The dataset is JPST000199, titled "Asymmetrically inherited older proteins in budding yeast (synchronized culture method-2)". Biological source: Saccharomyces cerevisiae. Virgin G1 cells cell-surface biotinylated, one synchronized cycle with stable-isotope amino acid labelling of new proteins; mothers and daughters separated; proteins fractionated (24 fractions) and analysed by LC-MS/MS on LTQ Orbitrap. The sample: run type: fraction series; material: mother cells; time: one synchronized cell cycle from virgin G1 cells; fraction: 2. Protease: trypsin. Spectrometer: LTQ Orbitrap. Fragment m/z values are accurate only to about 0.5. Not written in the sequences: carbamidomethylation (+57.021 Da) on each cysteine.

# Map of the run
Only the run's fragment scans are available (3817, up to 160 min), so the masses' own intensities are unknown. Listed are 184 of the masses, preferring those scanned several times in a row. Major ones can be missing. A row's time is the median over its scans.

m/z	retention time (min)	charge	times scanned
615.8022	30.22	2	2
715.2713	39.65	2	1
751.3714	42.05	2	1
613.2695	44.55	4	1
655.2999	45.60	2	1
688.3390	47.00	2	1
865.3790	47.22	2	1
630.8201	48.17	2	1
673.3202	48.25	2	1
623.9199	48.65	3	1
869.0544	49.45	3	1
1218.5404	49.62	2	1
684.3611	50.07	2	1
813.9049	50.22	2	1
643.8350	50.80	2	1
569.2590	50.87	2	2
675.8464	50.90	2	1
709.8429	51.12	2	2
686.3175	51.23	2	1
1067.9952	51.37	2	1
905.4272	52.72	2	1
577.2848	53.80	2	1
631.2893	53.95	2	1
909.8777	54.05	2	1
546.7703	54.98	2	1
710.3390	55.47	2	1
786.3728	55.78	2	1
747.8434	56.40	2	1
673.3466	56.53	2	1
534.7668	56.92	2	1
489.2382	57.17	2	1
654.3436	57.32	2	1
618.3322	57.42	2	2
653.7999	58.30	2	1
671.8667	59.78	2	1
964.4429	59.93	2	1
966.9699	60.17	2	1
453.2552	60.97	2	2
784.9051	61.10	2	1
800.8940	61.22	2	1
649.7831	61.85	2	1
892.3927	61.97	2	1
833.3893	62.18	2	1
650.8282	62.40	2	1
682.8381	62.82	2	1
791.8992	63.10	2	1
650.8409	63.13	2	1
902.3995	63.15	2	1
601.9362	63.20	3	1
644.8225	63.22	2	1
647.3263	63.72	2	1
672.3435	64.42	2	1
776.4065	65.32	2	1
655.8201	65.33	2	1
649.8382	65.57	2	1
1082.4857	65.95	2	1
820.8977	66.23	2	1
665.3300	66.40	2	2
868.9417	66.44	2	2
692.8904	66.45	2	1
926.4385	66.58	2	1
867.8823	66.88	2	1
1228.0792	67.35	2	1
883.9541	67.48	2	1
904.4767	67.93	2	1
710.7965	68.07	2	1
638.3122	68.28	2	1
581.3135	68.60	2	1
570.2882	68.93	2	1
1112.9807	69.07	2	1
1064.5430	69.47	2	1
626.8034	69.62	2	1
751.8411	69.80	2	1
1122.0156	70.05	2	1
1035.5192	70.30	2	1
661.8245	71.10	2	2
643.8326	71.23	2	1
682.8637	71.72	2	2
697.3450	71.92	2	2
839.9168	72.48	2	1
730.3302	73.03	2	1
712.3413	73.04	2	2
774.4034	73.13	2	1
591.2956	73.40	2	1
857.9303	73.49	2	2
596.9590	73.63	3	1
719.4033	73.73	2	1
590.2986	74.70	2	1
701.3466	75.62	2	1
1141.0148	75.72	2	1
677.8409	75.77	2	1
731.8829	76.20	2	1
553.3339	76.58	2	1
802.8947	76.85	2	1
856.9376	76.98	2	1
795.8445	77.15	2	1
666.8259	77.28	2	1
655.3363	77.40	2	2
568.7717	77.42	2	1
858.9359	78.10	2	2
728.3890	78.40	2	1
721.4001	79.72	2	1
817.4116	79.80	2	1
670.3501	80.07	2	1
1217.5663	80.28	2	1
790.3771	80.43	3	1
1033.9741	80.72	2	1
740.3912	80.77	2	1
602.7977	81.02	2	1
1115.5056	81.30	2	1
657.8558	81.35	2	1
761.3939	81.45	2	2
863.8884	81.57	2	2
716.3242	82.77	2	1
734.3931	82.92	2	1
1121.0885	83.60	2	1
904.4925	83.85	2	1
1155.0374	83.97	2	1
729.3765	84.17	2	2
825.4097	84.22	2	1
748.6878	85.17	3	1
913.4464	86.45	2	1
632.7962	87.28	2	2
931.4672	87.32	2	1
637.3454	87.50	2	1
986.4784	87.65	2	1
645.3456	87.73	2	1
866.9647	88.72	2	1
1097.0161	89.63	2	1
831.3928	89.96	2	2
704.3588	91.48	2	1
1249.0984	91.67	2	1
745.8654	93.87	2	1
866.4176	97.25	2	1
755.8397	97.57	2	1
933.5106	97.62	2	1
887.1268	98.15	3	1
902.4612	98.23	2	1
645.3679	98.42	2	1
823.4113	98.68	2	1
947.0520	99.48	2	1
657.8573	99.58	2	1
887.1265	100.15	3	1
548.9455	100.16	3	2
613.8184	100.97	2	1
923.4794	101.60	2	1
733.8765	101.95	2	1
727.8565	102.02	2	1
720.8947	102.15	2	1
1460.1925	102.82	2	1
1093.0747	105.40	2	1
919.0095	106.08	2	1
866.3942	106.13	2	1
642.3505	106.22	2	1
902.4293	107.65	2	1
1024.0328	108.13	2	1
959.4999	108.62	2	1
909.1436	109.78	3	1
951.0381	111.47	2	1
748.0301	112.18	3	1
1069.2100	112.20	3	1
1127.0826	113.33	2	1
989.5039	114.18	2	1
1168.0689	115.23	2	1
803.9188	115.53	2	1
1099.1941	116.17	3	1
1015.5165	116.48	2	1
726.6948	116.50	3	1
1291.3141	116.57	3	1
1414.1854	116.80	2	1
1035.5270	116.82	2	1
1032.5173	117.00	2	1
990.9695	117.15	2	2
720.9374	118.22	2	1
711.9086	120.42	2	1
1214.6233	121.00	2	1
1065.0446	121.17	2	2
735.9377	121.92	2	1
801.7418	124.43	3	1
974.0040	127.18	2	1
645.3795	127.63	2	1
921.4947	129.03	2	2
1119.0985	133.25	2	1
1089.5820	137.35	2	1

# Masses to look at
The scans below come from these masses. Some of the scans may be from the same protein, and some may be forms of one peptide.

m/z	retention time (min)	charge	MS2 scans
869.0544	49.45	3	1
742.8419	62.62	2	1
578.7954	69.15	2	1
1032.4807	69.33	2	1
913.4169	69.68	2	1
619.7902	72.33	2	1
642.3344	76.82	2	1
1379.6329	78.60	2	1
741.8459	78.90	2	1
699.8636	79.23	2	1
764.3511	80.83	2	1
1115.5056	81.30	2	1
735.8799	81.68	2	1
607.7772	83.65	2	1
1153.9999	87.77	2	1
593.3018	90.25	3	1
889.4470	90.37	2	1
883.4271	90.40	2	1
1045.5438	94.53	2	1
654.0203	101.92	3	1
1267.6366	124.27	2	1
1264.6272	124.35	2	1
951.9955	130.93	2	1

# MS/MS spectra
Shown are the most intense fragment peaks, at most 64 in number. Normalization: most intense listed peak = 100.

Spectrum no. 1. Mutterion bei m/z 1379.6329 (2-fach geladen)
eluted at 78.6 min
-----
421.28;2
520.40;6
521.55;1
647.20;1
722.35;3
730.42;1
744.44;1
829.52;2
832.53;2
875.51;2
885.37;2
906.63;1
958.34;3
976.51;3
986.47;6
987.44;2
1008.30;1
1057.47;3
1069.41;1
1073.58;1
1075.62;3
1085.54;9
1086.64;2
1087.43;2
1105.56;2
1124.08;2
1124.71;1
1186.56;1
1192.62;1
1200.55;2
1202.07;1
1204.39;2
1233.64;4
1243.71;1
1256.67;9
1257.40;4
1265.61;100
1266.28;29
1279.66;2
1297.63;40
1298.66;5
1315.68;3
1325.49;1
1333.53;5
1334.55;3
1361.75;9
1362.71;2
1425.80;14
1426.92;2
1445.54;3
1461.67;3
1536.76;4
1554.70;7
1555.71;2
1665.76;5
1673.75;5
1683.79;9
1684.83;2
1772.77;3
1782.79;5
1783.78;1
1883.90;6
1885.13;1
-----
Candidate peptides:
- IDPSVTMMTVEEKPDVTYSDVGGCK (confidence 99%)
Protein: 26S proteasome regulatory subunit 7 homolog (RPT1, P33299)
Identified fragments: 520.40 y5, 722.35 y7, 885.37 y8, 986.47 y9, 1085.54 y10, 1200.55 y11, 1297.63 y12, 1425.80 y13, 1554.70 y14, 1683.79 y15, 1782.79 y16, 1883.90 y17, 1124.08 y20++, 1265.61 y23++, 976.51 b9, 1075.62 b10, 1333.53 b12, 1461.67 b13, 1673.75 b15, 1772.77 b16, 1279.66 y12-H2O, 1536.76 y14-H2O, 1665.76 y15-H2O, 1256.67 y23-H2O++, 958.34 b9-H2O, 1057.47 b10-H2O, 1315.68 b12-H2O, 521.55 y5 iso1, 987.44 y9 iso1, 1086.64 y10 iso1, 1298.66 y12 iso1, 1334.55 b12 iso1, 1426.92 y13 iso1, 1555.71 y14 iso1, 1684.83 y15 iso1, 1783.78 y16 iso1

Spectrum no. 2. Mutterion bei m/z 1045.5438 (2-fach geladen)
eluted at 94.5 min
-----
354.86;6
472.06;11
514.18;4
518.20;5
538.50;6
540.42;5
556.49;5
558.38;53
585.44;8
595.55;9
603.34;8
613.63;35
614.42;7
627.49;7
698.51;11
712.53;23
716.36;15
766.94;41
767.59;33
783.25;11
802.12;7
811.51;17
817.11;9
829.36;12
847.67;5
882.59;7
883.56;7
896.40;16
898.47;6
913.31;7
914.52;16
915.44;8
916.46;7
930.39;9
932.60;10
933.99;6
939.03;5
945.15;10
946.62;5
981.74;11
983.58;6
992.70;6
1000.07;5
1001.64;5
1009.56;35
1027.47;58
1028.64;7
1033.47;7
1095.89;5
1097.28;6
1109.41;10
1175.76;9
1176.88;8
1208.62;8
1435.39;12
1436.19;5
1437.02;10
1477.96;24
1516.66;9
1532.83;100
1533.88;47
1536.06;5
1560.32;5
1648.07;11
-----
Candidate peptides:
- TPEDDPPPFIVAVVGPPGTGK (confidence 98%)
Protein: Ribosome biogenesis protein BMS1 (BMS1, Q08965)
Identified fragments: 556.49 y6, 613.63 y7, 712.53 y8, 811.51 y9, 882.59 y10, 981.74 y11, 1532.83 y16, 766.94 y16++, 1648.07 y17, 946.62 y19++, 558.38 b5, 1109.41 b10, 1208.62 b11, 1477.96 b14, 538.50 y6-H2O, 595.55 y7-H2O, 540.42 b5-H2O, 627.49 a6, 1533.88 y16 iso1

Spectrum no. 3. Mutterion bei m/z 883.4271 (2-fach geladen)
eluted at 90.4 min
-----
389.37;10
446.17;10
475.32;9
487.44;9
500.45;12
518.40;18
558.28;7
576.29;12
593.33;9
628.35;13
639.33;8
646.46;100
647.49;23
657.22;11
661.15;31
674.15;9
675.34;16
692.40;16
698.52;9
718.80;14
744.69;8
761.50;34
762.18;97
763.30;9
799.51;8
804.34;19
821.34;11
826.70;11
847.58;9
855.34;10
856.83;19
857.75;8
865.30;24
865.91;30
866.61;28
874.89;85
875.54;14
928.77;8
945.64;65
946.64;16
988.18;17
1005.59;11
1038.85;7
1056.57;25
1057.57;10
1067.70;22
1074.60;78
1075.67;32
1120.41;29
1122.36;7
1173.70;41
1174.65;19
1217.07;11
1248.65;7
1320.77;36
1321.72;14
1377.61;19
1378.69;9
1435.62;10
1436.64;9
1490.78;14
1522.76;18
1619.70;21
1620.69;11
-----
Candidate peptides:
- NESDFVEALDKELEK (confidence 99%)
Protein: Vacuolar transporter chaperone 3 complex subunit 3 (VTC3, Q02725)
Identified fragments: 389.37 y3, 518.40 y4, 646.46 y5, 761.50 y6, 945.64 y8, 1074.60 y9, 1173.70 y10, 1320.77 y11, 661.15 y11++, 1435.62 y12, 1522.76 y13, 762.18 y13++, 826.70 y14++, 446.17 b4, 593.33 b5, 692.40 b6, 821.34 b7, 1005.59 b9, 1120.41 b10, 1248.65 b11, 1377.61 b12, 1490.78 b13, 1619.70 b14, 628.35 y5-H2O, 928.77 y8-NH3, 1056.57 y9-H2O, 576.29 b5-NH3, 674.15 b6-H2O, 675.34 b6-NH3, 804.34 b7-NH3, 647.49 y5 iso1, 946.64 y8 iso1, 1057.57 y9-H2O iso1, 1075.67 y9 iso1, 1174.65 y10 iso1, 1321.72 y11 iso1, 1378.69 b12 iso1, 1436.64 y12 iso1, 1620.69 b14 iso1

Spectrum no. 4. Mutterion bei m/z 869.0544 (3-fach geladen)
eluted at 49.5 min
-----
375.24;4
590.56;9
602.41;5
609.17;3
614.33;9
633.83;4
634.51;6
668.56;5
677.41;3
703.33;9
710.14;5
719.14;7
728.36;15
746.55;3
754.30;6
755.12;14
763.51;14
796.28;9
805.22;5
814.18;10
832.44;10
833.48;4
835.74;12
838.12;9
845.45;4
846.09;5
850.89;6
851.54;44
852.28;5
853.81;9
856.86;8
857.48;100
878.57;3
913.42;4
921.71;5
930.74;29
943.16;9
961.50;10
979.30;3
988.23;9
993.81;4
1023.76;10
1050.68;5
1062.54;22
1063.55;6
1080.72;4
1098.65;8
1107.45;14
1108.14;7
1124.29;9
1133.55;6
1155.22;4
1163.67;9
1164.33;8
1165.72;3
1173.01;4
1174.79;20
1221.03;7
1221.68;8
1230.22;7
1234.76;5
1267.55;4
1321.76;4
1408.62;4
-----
Candidate peptides:
- QETSNADGQHESSTATEETNIIDK (confidence 99%)
Protein: SAGA complex subunit NGG1 (NGG1, P32494)
Identified fragments: 375.24 y3, 602.41 y5, 703.33 y6, 832.44 y7, 961.50 y8, 1062.54 y9, 1133.55 y10, 1234.76 y11, 1321.76 y12, 1408.62 y13, 838.12 y15++, 930.74 y17++, 988.23 y18++, 1023.76 y19++, 1080.72 y20++, 1124.29 y21++, 1174.79 y22++, 614.33 b6-NH3, 913.42 b9-H2O, 763.51 b15-H2O++, 943.16 b18-H2O++, 1163.67 b22-H2O++, 1107.45 b21-NH3++ or b21-H2O++, 833.48 y7 iso1, 1063.55 y9 iso1

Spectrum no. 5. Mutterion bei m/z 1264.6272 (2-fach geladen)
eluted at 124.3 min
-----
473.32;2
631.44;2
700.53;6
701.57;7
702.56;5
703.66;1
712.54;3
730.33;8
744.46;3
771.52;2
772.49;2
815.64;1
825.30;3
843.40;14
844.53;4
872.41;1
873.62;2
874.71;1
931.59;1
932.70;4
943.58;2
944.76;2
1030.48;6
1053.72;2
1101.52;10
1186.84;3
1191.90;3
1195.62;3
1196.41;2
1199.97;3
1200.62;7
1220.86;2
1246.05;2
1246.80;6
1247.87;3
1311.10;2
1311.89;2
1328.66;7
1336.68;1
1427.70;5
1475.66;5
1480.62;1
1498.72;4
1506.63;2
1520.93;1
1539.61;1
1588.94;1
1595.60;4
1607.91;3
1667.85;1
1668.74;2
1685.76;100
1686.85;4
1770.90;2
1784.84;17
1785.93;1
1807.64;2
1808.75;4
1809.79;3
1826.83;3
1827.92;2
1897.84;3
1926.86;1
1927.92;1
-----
Candidate peptides:
- IGMAEEIVPLFQVAWNDAANPDK (confidence 99%)
Protein: Acetyl-CoA carboxylase (ACC1, Q00955)
Identified fragments: 473.32 y4, 730.33 y7, 1030.48 y9, 1101.52 y10, 1475.66 y13, 1685.76 y15, 1784.84 y16, 1897.84 y17, 631.44 b6, 744.46 b7, 843.40 b8, 1053.72 b10, 1427.70 b13, 1498.72 b14, 825.30 b8-H2O, 844.53 b8 iso1, 1686.85 y15 iso1, 1785.93 y16 iso1

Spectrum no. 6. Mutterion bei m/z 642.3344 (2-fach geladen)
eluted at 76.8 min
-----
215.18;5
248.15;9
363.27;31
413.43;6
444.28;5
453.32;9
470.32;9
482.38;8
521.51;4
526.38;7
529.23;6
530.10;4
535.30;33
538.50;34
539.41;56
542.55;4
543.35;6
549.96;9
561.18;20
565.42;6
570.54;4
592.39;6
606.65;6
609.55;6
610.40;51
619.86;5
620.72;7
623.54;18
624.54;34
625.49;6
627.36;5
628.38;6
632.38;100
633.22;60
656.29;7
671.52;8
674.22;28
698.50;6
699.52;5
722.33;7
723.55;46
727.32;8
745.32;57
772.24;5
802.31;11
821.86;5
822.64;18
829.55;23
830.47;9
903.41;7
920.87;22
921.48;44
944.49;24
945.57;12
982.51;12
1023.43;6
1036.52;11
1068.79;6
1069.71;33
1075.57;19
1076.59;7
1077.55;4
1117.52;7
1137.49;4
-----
Candidate peptides:
- DVSCVIAGLDTK[Label:13C(6)] (confidence 99%)
Protein: 4-nitrophenylphosphatase (PHO13, P19881)
Identified fragments: 482.38 y4, 539.41 y5, 610.40 y6, 723.55 y7, 822.64 y8, 982.51 y9, 1069.71 y10, 535.30 y10++, 215.18 b2, 561.18 b5, 674.22 b6, 745.32 b7, 802.31 b8, 592.39 y6-H2O, 444.28 b4-H2O, 543.35 b5-H2O, 656.29 b6-H2O, 727.32 b7-H2O

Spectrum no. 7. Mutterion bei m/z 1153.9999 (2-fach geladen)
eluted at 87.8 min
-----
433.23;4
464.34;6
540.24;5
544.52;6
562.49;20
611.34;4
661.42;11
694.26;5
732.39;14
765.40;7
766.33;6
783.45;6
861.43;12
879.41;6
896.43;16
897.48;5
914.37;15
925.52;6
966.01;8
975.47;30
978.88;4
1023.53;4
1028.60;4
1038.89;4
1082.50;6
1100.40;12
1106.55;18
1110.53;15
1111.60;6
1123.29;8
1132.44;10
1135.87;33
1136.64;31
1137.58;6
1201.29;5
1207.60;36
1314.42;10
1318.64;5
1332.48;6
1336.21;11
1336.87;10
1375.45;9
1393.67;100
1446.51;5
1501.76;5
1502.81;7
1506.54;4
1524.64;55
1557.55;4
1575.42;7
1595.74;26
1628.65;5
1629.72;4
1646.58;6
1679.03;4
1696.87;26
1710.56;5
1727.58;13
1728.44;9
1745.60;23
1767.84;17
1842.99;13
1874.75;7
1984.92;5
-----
Candidate peptides:
- FNDYATAMGETMNEAVEQTGK (confidence 99%)
Protein: Lethal(2) giant larvae protein homolog SRO7 (SRO7, Q12038)
Identified fragments: 433.23 y4, 562.49 y5, 661.42 y6, 732.39 y7, 861.43 y8, 975.47 y9, 1106.55 y10, 1207.60 y11, 1393.67 y13, 1524.64 y14, 1595.74 y15, 1696.87 y16, 1767.84 y17, 966.01 y18++, 1023.53 y19++, 540.24 b4, 611.34 b5, 783.45 b7, 914.37 b8, 1100.40 b10, 1332.48 b12, 1446.51 b13, 1646.58 b15, 1745.60 b16, 1874.75 b17, 1318.64 y12-H2O, 694.26 b6-H2O, 765.40 b7-H2O, 896.43 b8-H2O, 1082.50 b10-H2O, 1314.42 b12-H2O, 1557.55 b14-H2O, 1628.65 b15-H2O, 1984.92 b18-H2O

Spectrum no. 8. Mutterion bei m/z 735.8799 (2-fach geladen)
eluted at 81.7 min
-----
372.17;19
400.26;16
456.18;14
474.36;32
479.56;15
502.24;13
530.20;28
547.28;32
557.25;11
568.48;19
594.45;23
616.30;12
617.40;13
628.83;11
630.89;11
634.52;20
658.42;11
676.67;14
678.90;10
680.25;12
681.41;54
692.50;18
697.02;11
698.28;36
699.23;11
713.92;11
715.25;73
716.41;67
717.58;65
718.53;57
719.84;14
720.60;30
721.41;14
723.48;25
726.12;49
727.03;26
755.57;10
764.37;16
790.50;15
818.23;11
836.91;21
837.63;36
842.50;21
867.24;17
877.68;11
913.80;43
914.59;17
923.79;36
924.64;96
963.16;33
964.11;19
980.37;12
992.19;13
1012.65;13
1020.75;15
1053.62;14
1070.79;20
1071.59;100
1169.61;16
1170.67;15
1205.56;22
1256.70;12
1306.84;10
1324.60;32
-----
Candidate peptides:
- GDNIFSVGSDNVLK[Label:13C(6)] (confidence 99%)
Protein: WD repeat-containing protein JIP5 (JIP5, Q06214)
Identified fragments: 594.45 y5, 681.41 y6, 837.63 y8, 924.64 y9, 1071.59 y10, 400.26 b4, 547.28 b5, 790.50 b8, 1205.56 b12, 1053.62 y10-H2O, 530.20 b5-NH3, 616.30 b6-H2O, 617.40 b6-NH3, 372.17 a4

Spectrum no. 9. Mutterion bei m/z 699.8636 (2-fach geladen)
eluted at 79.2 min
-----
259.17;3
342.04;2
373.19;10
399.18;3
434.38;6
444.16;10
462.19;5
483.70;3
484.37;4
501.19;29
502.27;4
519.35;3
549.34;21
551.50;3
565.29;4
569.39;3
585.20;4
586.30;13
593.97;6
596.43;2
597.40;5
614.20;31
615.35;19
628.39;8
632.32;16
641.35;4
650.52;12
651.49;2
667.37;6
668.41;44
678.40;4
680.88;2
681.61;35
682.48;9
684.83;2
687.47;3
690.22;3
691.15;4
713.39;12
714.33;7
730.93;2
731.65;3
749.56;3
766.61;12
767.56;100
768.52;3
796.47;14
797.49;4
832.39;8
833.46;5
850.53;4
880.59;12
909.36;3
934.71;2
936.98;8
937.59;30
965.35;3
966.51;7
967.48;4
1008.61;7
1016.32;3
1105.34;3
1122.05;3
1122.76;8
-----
Candidate peptides:
- EFNAGIVLDDATK[Label:13C(6)] (confidence 99%)
Protein: ISWI chromatin-remodeling complex ATPase ISW1 (ISW1, P38144)
Identified fragments: 668.41 y6, 767.56 y7, 880.59 y8, 937.59 y9, 1008.61 y10, 1122.76 y11, 462.19 b4, 519.35 b5, 632.32 b6, 749.56 y7-H2O, 259.17 b2-H2O, 373.19 b3-H2O, 444.16 b4-H2O, 501.19 b5-H2O, 713.39 b7-H2O, 768.52 y7 iso1

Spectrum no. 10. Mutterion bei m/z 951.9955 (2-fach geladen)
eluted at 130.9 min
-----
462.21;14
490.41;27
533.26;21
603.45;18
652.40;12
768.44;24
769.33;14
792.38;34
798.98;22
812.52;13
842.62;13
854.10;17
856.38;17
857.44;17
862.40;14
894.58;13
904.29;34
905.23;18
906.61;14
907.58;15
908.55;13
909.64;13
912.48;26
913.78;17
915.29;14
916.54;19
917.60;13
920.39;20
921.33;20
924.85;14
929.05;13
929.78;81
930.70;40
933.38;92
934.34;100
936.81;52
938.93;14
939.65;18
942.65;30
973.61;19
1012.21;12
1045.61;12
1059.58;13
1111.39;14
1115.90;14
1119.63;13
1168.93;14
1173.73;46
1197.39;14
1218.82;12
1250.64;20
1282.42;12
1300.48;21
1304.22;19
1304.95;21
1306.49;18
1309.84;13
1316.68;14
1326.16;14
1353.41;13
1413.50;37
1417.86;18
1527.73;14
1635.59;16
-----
Candidate peptides:
- EENILMSIEQLLNGATK (confidence 99%)
Protein: Nucleoporin NIC96 (NIC96, P34077)
Identified fragments: 490.41 y5, 603.45 y6, 973.61 y9, 1173.73 y11, 1304.95 y12, 1417.86 y13, 1059.58 b9, 1527.73 b13, 912.48 b8-H2O

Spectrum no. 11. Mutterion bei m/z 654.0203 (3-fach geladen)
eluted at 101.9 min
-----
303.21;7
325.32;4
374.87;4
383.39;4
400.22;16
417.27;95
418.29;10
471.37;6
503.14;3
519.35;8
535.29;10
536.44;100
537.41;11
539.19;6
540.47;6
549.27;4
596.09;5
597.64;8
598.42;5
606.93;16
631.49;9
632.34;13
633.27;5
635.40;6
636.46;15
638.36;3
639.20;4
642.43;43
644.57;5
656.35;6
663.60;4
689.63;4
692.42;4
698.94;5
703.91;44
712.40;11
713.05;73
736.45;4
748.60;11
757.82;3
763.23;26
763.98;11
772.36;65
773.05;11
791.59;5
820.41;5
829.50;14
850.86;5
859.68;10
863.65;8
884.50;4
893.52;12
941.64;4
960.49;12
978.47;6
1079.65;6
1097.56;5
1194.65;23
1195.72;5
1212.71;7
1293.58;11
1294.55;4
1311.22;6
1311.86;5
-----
Candidate peptides:
- EIDYK[Label:13C(6)]DDVLDVILNQR[Label:13C(6)] (confidence 55%)
Protein: DNA replication licensing factor MCM7 (MCM7, P38132), if the peptide is right
Identified fragments: 536.44 y4, 325.32 y5++, 748.60 y6, 374.87 y6++, 863.65 y7, 596.09 y10++, 535.29 y13+++, 859.68 y14++, 1097.56 b9, 549.27 b9++, 1212.71 b10, 606.93 b10++, 656.35 b11++, 713.05 b12++, 519.35 y4-NH3, 631.49 y5-H2O, 632.34 y5-NH3, 503.14 b4-H2O, 638.36 b5-NH3, 1194.65 b10-H2O, 1293.58 b11-H2O, 703.91 b12-H2O++, 537.41 y4 iso1, 633.27 y5-NH3 iso1, 1195.72 b10-H2O iso1, 1294.55 b11-H2O iso1

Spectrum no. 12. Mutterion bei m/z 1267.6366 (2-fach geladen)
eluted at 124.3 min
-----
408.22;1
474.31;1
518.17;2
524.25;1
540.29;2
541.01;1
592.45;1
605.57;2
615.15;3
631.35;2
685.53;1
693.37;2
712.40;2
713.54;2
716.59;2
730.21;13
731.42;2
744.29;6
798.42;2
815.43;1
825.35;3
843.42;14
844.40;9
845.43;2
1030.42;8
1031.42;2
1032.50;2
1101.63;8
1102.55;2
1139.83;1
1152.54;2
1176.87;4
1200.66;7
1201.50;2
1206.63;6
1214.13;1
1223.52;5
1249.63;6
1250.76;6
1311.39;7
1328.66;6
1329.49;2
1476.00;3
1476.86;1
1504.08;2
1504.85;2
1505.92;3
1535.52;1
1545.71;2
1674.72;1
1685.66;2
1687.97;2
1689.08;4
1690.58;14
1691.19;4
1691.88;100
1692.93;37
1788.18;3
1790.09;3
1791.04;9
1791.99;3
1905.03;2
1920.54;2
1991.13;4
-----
Relative to scan 5, this peptide measures about 6.02 Da heavier. Shared peaks include that scan's b6, b7 and b8. Moved by the same mass: that scan's y15 to 1691.88, y16 to 1791.04.
Candidate peptides:
- IGMAEEIVPLFQVAWNDAANPDK[Label:13C(6)] (confidence 60%)
Protein: Acetyl-CoA carboxylase (ACC1, Q00955), if the peptide is right
Identified fragments: 1206.63 y11, 1691.88 y15, 1791.04 y16, 631.35 b6, 744.29 b7, 843.42 b8, 1200.66 b11, 1328.66 b12, 825.35 b8-H2O, 844.40 b8 iso1, 1201.50 b11 iso1, 1329.49 b12 iso1, 1692.93 y15 iso1, 1791.99 y16 iso1

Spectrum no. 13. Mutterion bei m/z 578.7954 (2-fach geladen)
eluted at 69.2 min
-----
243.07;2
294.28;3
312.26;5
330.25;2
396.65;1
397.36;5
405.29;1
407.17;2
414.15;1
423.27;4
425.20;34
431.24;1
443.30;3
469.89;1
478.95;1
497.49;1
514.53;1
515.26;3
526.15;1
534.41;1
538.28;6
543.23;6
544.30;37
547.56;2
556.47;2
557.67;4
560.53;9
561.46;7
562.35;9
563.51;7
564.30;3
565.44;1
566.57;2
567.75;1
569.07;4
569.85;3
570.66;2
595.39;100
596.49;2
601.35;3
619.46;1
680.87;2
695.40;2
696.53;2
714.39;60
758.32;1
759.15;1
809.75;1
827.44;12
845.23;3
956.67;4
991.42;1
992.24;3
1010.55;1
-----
Candidate peptides:
- EAEILGDEFK[Label:13C(6)] (confidence 99%)
Protein: Clathrin light chain (CLC1, P17891)
Identified fragments: 544.30 y4, 601.35 y5, 714.39 y6, 827.44 y7, 956.67 y8, 443.30 b4, 312.26 b3-H2O, 425.20 b4-H2O, 538.28 b5-H2O, 595.39 b6-H2O, 596.49 b6-H2O iso1

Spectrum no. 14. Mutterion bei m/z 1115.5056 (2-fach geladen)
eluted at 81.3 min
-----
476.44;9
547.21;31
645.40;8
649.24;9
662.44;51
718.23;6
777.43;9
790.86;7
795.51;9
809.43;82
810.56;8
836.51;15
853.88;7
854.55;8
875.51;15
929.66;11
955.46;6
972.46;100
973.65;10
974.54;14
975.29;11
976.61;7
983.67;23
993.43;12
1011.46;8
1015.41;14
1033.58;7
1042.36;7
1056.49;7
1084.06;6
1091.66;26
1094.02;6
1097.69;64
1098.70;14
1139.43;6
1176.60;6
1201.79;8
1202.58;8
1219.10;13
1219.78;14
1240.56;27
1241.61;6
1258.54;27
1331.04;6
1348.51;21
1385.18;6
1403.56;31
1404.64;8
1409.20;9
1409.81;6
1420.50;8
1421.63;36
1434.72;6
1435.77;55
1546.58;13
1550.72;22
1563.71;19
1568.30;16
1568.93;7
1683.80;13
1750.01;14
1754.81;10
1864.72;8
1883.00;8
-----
Candidate peptides:
- TYTDWQSEQLYFDAQNSK[Label:13C(6)] (confidence 90%)
Protein: Protein BCH1 (BCH1, Q05029)
Identified fragments: 1091.66 y9, 1219.78 y10, 1348.51 y11, 1435.77 y12, 1563.71 y13, 1750.01 y14, 875.51 y14++, 795.51 b6, 1011.46 b8, 1139.43 b9, 1201.79 y10-H2O, 974.54 y16-H2O++, 649.24 b5-H2O, 777.43 b6-H2O, 993.43 b8-H2O, 854.55 a7, 983.67 y16++ or a8

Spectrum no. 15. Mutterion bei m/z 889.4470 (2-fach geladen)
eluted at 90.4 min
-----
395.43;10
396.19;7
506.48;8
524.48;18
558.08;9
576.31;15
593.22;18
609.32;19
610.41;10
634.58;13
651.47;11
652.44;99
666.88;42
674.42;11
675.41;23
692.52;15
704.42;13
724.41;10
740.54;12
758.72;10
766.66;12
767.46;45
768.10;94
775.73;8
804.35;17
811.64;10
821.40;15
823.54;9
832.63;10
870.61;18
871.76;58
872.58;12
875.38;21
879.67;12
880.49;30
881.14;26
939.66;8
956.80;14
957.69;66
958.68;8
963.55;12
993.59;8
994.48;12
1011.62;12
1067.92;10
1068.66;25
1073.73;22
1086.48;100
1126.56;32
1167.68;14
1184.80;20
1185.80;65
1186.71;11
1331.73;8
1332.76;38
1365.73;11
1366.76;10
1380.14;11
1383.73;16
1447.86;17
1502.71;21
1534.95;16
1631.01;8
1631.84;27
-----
Against scan 3, the neutral mass is about 12.04 Da heavier. The peaks in common include scan 3's b5 and b7. Moved by the same mass, divided by the ion's charge: scan 3's y8 to 957.69, y9 to 1086.48, y10 to 1185.80, y11 to 1332.76, y11++ to 666.88.
Candidate peptides:
- NESDFVEALDK[Label:13C(6)]ELEK[Label:13C(6)] (confidence 99%)
Protein: Vacuolar transporter chaperone 3 complex subunit 3 (VTC3, Q02725)
Identified fragments: 395.43 y3, 524.48 y4, 957.69 y8, 1086.48 y9, 1185.80 y10, 1332.76 y11, 666.88 y11++, 1447.86 y12, 724.41 y12++, 1534.95 y13, 768.10 y13++, 832.63 y14++, 593.22 b5, 821.40 b7, 1383.73 b12, 939.66 y8-H2O, 1068.66 y9-H2O, 1167.68 y10-H2O, 576.31 b5-NH3, 674.42 b6-H2O, 675.41 b6-NH3, 804.35 b7-NH3, 875.38 b8-NH3, 1365.73 b12-H2O, 692.52 b6 or b12++, 880.49 precursor-H2O++, 958.68 y8 iso1, 1186.71 y10 iso1, 1366.76 b12-H2O iso1

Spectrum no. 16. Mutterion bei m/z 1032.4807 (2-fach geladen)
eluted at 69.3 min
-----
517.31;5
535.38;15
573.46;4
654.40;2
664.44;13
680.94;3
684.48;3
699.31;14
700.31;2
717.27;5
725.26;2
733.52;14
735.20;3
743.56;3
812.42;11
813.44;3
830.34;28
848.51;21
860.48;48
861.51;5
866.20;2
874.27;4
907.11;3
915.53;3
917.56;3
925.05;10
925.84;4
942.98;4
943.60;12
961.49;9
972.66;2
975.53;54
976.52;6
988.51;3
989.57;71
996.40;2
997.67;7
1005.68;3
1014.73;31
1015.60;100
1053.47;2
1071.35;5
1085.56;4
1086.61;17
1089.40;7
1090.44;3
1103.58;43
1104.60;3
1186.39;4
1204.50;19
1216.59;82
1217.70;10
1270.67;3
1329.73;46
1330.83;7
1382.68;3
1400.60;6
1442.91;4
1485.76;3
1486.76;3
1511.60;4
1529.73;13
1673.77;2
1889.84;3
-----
Candidate peptides:
- ESTGCSIIIQDPVEGSSER (confidence 99%)
Protein: PAB1-binding protein 2 (PBP2, P38151)
Identified fragments: 664.44 y6, 860.48 y8, 975.53 y9, 1103.58 y10, 1216.59 y11, 1329.73 y12, 1442.91 y13, 874.27 y16++, 735.20 b7, 848.51 b8, 961.49 b9, 1089.40 b10, 1204.50 b11, 1400.60 b13, 1673.77 b16, 1889.84 b18, 1085.56 y10-H2O, 1086.61 y10-NH3, 717.27 b7-H2O, 830.34 b8-H2O, 943.60 b9-H2O, 1382.68 b13-H2O, 535.38 y5 or b5, 1529.73 b14 or y14, 861.51 y8 iso1, 976.52 y9 iso1, 1090.44 b10 iso1, 1104.60 y10 iso1, 1217.70 y11 iso1, 1330.83 y12 iso1

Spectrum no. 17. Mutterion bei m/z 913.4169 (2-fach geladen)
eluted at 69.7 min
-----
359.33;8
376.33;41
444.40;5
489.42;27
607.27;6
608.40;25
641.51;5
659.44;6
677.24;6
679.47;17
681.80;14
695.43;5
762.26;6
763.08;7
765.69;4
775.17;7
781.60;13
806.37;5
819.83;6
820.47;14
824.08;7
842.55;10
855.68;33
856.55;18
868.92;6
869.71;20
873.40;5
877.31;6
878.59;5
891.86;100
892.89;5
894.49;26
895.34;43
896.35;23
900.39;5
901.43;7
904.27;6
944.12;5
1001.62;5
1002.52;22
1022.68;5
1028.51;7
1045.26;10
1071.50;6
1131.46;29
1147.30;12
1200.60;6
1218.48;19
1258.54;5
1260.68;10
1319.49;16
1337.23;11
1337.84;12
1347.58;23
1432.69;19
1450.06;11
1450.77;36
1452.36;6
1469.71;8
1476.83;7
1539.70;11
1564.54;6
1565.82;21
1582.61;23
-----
Candidate peptides:
- VSYESEECYALINDK[Label:13C(6)] (confidence 99%)
Protein: Protein TMA108 (TMA108, P40462)
Identified fragments: 608.40 y5, 679.47 y6, 842.55 y7, 1002.52 y8, 1131.46 y9, 1260.68 y10, 1347.58 y11, 1476.83 y12, 820.47 y13++, 695.43 b6, 1147.30 b9, 1218.48 b10, 677.24 b6-H2O, 806.37 b7-H2O, 1200.60 b10-H2O

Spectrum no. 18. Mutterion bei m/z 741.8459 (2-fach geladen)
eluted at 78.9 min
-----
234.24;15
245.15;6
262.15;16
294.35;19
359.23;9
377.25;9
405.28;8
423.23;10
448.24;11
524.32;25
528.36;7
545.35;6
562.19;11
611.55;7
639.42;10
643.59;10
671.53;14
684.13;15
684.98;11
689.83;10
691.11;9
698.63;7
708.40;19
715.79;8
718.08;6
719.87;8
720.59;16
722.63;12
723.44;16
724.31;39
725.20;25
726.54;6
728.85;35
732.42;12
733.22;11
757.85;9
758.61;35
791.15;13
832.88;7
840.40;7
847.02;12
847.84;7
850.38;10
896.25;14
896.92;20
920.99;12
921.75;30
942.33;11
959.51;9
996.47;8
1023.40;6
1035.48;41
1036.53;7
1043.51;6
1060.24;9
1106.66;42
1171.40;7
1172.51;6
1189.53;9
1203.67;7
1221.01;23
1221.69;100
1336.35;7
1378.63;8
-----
Candidate peptides:
- NFDANYDLTEFK[Label:13C(6)] (confidence 99%)
Protein: Transcription elongation factor SPT6 (SPT6, P23615)
Identified fragments: 643.59 y5, 758.61 y6, 921.75 y7, 1035.48 y8, 1106.66 y9, 1221.69 y10, 611.55 y10++, 262.15 b2, 377.25 b3, 448.24 b4, 562.19 b5, 840.40 b7, 1203.67 y10-H2O, 245.15 b2-NH3, 359.23 b3-H2O, 545.35 b5-NH3, 708.40 b6-NH3, 234.24 a2

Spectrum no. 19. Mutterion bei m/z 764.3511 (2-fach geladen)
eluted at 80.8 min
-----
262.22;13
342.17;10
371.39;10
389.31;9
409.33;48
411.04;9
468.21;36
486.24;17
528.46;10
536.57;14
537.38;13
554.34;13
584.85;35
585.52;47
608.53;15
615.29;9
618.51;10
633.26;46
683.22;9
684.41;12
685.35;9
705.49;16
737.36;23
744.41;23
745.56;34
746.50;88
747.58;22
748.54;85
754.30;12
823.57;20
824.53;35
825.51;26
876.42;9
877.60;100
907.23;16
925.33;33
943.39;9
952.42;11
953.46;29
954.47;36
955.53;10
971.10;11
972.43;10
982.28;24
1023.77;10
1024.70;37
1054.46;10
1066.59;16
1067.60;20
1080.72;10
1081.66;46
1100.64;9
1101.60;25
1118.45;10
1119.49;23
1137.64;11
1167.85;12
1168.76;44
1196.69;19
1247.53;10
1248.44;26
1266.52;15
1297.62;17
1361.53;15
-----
Candidate peptides:
- ETESGFEYGLFDK[Label:13C(6)] (confidence 99%)
Protein: Acetyl-CoA carboxylase (ACC1, Q00955)
Identified fragments: 528.46 y4, 585.52 y5, 748.54 y6, 877.60 y7, 1024.70 y8, 1081.66 y9, 1168.76 y10, 584.85 y10++, 1297.62 y11, 943.39 b8, 342.17 b3-H2O, 486.24 b5-H2O

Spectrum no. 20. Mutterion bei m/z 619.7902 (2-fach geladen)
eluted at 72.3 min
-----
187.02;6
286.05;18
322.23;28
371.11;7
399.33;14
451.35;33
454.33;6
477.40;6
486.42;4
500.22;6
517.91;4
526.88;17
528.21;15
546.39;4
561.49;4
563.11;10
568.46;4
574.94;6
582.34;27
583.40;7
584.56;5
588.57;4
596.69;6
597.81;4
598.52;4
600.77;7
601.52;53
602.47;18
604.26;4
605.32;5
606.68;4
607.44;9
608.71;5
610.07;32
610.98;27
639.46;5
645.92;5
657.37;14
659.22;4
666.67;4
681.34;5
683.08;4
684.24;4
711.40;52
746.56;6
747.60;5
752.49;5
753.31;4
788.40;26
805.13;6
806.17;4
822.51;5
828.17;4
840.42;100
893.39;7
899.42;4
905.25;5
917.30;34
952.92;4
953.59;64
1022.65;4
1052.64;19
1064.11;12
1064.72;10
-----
Candidate peptides:
- GEVIEEMEFR (confidence 99%)
Protein: Histone-lysine N-methyltransferase, H3 lysine-36 specific (SET2, P46995)
Identified fragments: 322.23 y2, 451.35 y3, 582.34 y4, 711.40 y5, 840.42 y6, 953.59 y7, 477.40 y7++, 1052.64 y8, 526.88 y8++, 187.02 b2, 286.05 b3, 399.33 b4, 528.21 b5, 657.37 b6, 788.40 b7, 917.30 b8, 1064.72 b9, 822.51 y6-H2O, 639.46 b6-H2O, 899.42 b8-H2O, 583.40 y4 iso1

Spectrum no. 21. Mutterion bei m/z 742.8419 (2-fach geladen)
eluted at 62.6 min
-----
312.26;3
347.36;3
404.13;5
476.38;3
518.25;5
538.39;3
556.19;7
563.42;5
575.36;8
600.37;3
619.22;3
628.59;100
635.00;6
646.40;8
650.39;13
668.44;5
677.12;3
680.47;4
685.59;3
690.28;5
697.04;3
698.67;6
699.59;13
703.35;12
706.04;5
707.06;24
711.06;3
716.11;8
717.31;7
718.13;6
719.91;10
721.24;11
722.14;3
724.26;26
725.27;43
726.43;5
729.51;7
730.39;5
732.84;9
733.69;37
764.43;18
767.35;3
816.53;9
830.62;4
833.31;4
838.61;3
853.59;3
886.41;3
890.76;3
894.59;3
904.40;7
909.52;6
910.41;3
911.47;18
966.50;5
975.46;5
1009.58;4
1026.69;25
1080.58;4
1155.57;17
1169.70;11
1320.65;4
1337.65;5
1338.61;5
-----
Candidate peptides:
- ESIEDFNSSESIK (confidence 99%)
Protein: PAN2-PAN3 deadenylation complex catalytic subunit PAN2 (PAN2, P53010)
Identified fragments: 347.36 y3, 476.38 y4, 563.42 y5, 650.39 y6, 764.43 y7, 911.47 y8, 1026.69 y9, 1155.57 y10, 635.00 y11++, 721.24 b6, 1337.65 y12-H2O, 312.26 b3-H2O, 556.19 b5-H2O, 703.35 b6-H2O, 904.40 b8-H2O, 1320.65 b12-H2O, 733.69 precursor-H2O++, 722.14 b6 iso1

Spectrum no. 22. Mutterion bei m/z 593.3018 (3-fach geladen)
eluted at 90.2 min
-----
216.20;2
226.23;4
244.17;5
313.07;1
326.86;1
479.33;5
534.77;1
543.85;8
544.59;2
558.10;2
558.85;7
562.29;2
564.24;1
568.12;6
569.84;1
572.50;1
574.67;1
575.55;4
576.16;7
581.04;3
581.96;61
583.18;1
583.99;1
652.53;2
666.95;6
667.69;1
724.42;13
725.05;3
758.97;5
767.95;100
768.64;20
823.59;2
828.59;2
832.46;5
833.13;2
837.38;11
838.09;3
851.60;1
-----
Same neutral mass as scan 15, in a different charge state and at about the same time. Shared peaks include scan 15's y11++, y12++, y13++ and y14++.
Candidate peptides:
- NESDFVEALDK[Label:13C(6)]ELEK[Label:13C(6)] (confidence 90%)
Protein: Vacuolar transporter chaperone 3 complex subunit 3 (VTC3, Q02725)
Identified fragments: 479.33 y8++, 543.85 y9++, 666.95 y11++, 724.42 y12++, 767.95 y13++, 832.46 y14++, 244.17 b2, 758.97 y13-H2O++, 576.16 b5-NH3

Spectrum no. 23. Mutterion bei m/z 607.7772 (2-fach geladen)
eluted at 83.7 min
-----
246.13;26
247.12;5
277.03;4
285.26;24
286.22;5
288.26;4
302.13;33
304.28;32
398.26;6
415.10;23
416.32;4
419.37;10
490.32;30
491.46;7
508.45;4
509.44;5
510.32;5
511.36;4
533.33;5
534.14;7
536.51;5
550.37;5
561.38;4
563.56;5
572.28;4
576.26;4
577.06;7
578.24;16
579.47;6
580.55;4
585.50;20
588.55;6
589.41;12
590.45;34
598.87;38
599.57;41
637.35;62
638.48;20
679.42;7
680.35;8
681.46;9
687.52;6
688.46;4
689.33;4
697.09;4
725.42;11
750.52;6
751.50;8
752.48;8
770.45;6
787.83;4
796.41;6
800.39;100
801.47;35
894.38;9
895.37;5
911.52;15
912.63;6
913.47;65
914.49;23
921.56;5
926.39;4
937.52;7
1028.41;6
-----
Candidate peptides:
- WDIYFADER (confidence 99%)
Protein: 6-phosphogluconolactonase-like protein 1 (SOL1, P50278) (or a close relative)
Identified fragments: 304.28 y2, 419.37 y3, 490.32 y4, 637.35 y5, 800.39 y6, 913.47 y7, 302.13 b2, 415.10 b3, 578.24 b4, 725.42 b5, 796.41 b6, 911.52 b7, 598.87 precursor-H2O++, 491.46 y4 iso1, 638.48 y5 iso1, 801.47 y6 iso1, 912.63 b7 iso1, 914.49 y7 iso1

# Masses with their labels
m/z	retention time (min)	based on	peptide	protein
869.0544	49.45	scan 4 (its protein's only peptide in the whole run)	QETSNADGQHESSTATEETNIIDK	NGG1 (rests on one peptide)
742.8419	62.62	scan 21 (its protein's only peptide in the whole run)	ESIEDFNSSESIK	PAN2 (rests on one peptide)
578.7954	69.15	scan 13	EAEILGDEFK[Label:13C(6)]	CLC1
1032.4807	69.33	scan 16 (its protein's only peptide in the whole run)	ESTGCSIIIQDPVEGSSER	PBP2 (rests on one peptide)
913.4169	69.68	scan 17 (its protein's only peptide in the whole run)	VSYESEECYALINDK[Label:13C(6)]	TMA108 (rests on one peptide)
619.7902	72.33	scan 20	GEVIEEMEFR	SET2
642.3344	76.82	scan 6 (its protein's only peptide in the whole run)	DVSCVIAGLDTK[Label:13C(6)]	PHO13 (rests on one peptide)
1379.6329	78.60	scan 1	IDPSVTMMTVEEKPDVTYSDVGGCK	RPT1
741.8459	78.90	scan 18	NFDANYDLTEFK[Label:13C(6)]	SPT6
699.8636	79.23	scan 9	EFNAGIVLDDATK[Label:13C(6)]	ISW1
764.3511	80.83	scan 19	ETESGFEYGLFDK[Label:13C(6)]	ACC1
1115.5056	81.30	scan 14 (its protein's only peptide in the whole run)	TYTDWQSEQLYFDAQNSK[Label:13C(6)]	BCH1 (rests on one peptide)
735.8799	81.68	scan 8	GDNIFSVGSDNVLK[Label:13C(6)]	JIP5
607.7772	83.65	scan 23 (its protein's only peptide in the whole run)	WDIYFADER	SOL1 (or a close relative) (rests on one peptide)
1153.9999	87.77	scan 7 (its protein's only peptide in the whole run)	FNDYATAMGETMNEAVEQTGK	SRO7 (rests on one peptide)
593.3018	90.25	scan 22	NESDFVEALDK[Label:13C(6)]ELEK[Label:13C(6)]	VTC3
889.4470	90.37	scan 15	NESDFVEALDK[Label:13C(6)]ELEK[Label:13C(6)]	VTC3
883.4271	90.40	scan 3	NESDFVEALDKELEK	VTC3
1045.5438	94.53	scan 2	TPEDDPPPFIVAVVGPPGTGK	BMS1
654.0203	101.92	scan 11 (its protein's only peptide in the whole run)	EIDYK[Label:13C(6)]DDVLDVILNQR[Label:13C(6)] (uncertain)	MCM7, if the peptide is right (rests on one peptide)
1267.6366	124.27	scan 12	IGMAEEIVPLFQVAWNDAANPDK[Label:13C(6)] (uncertain)	ACC1, if the peptide is right
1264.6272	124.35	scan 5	IGMAEEIVPLFQVAWNDAANPDK	ACC1
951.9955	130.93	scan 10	EENILMSIEQLLNGATK	NIC96

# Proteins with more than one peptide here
- Scans 5 and 19: 2 peptides of Acetyl-CoA carboxylase (ACC1, Q00955). These scans cover residues 1629-1651 and 1851-1863 of its 2233 residues. Scan 12 may belong here too.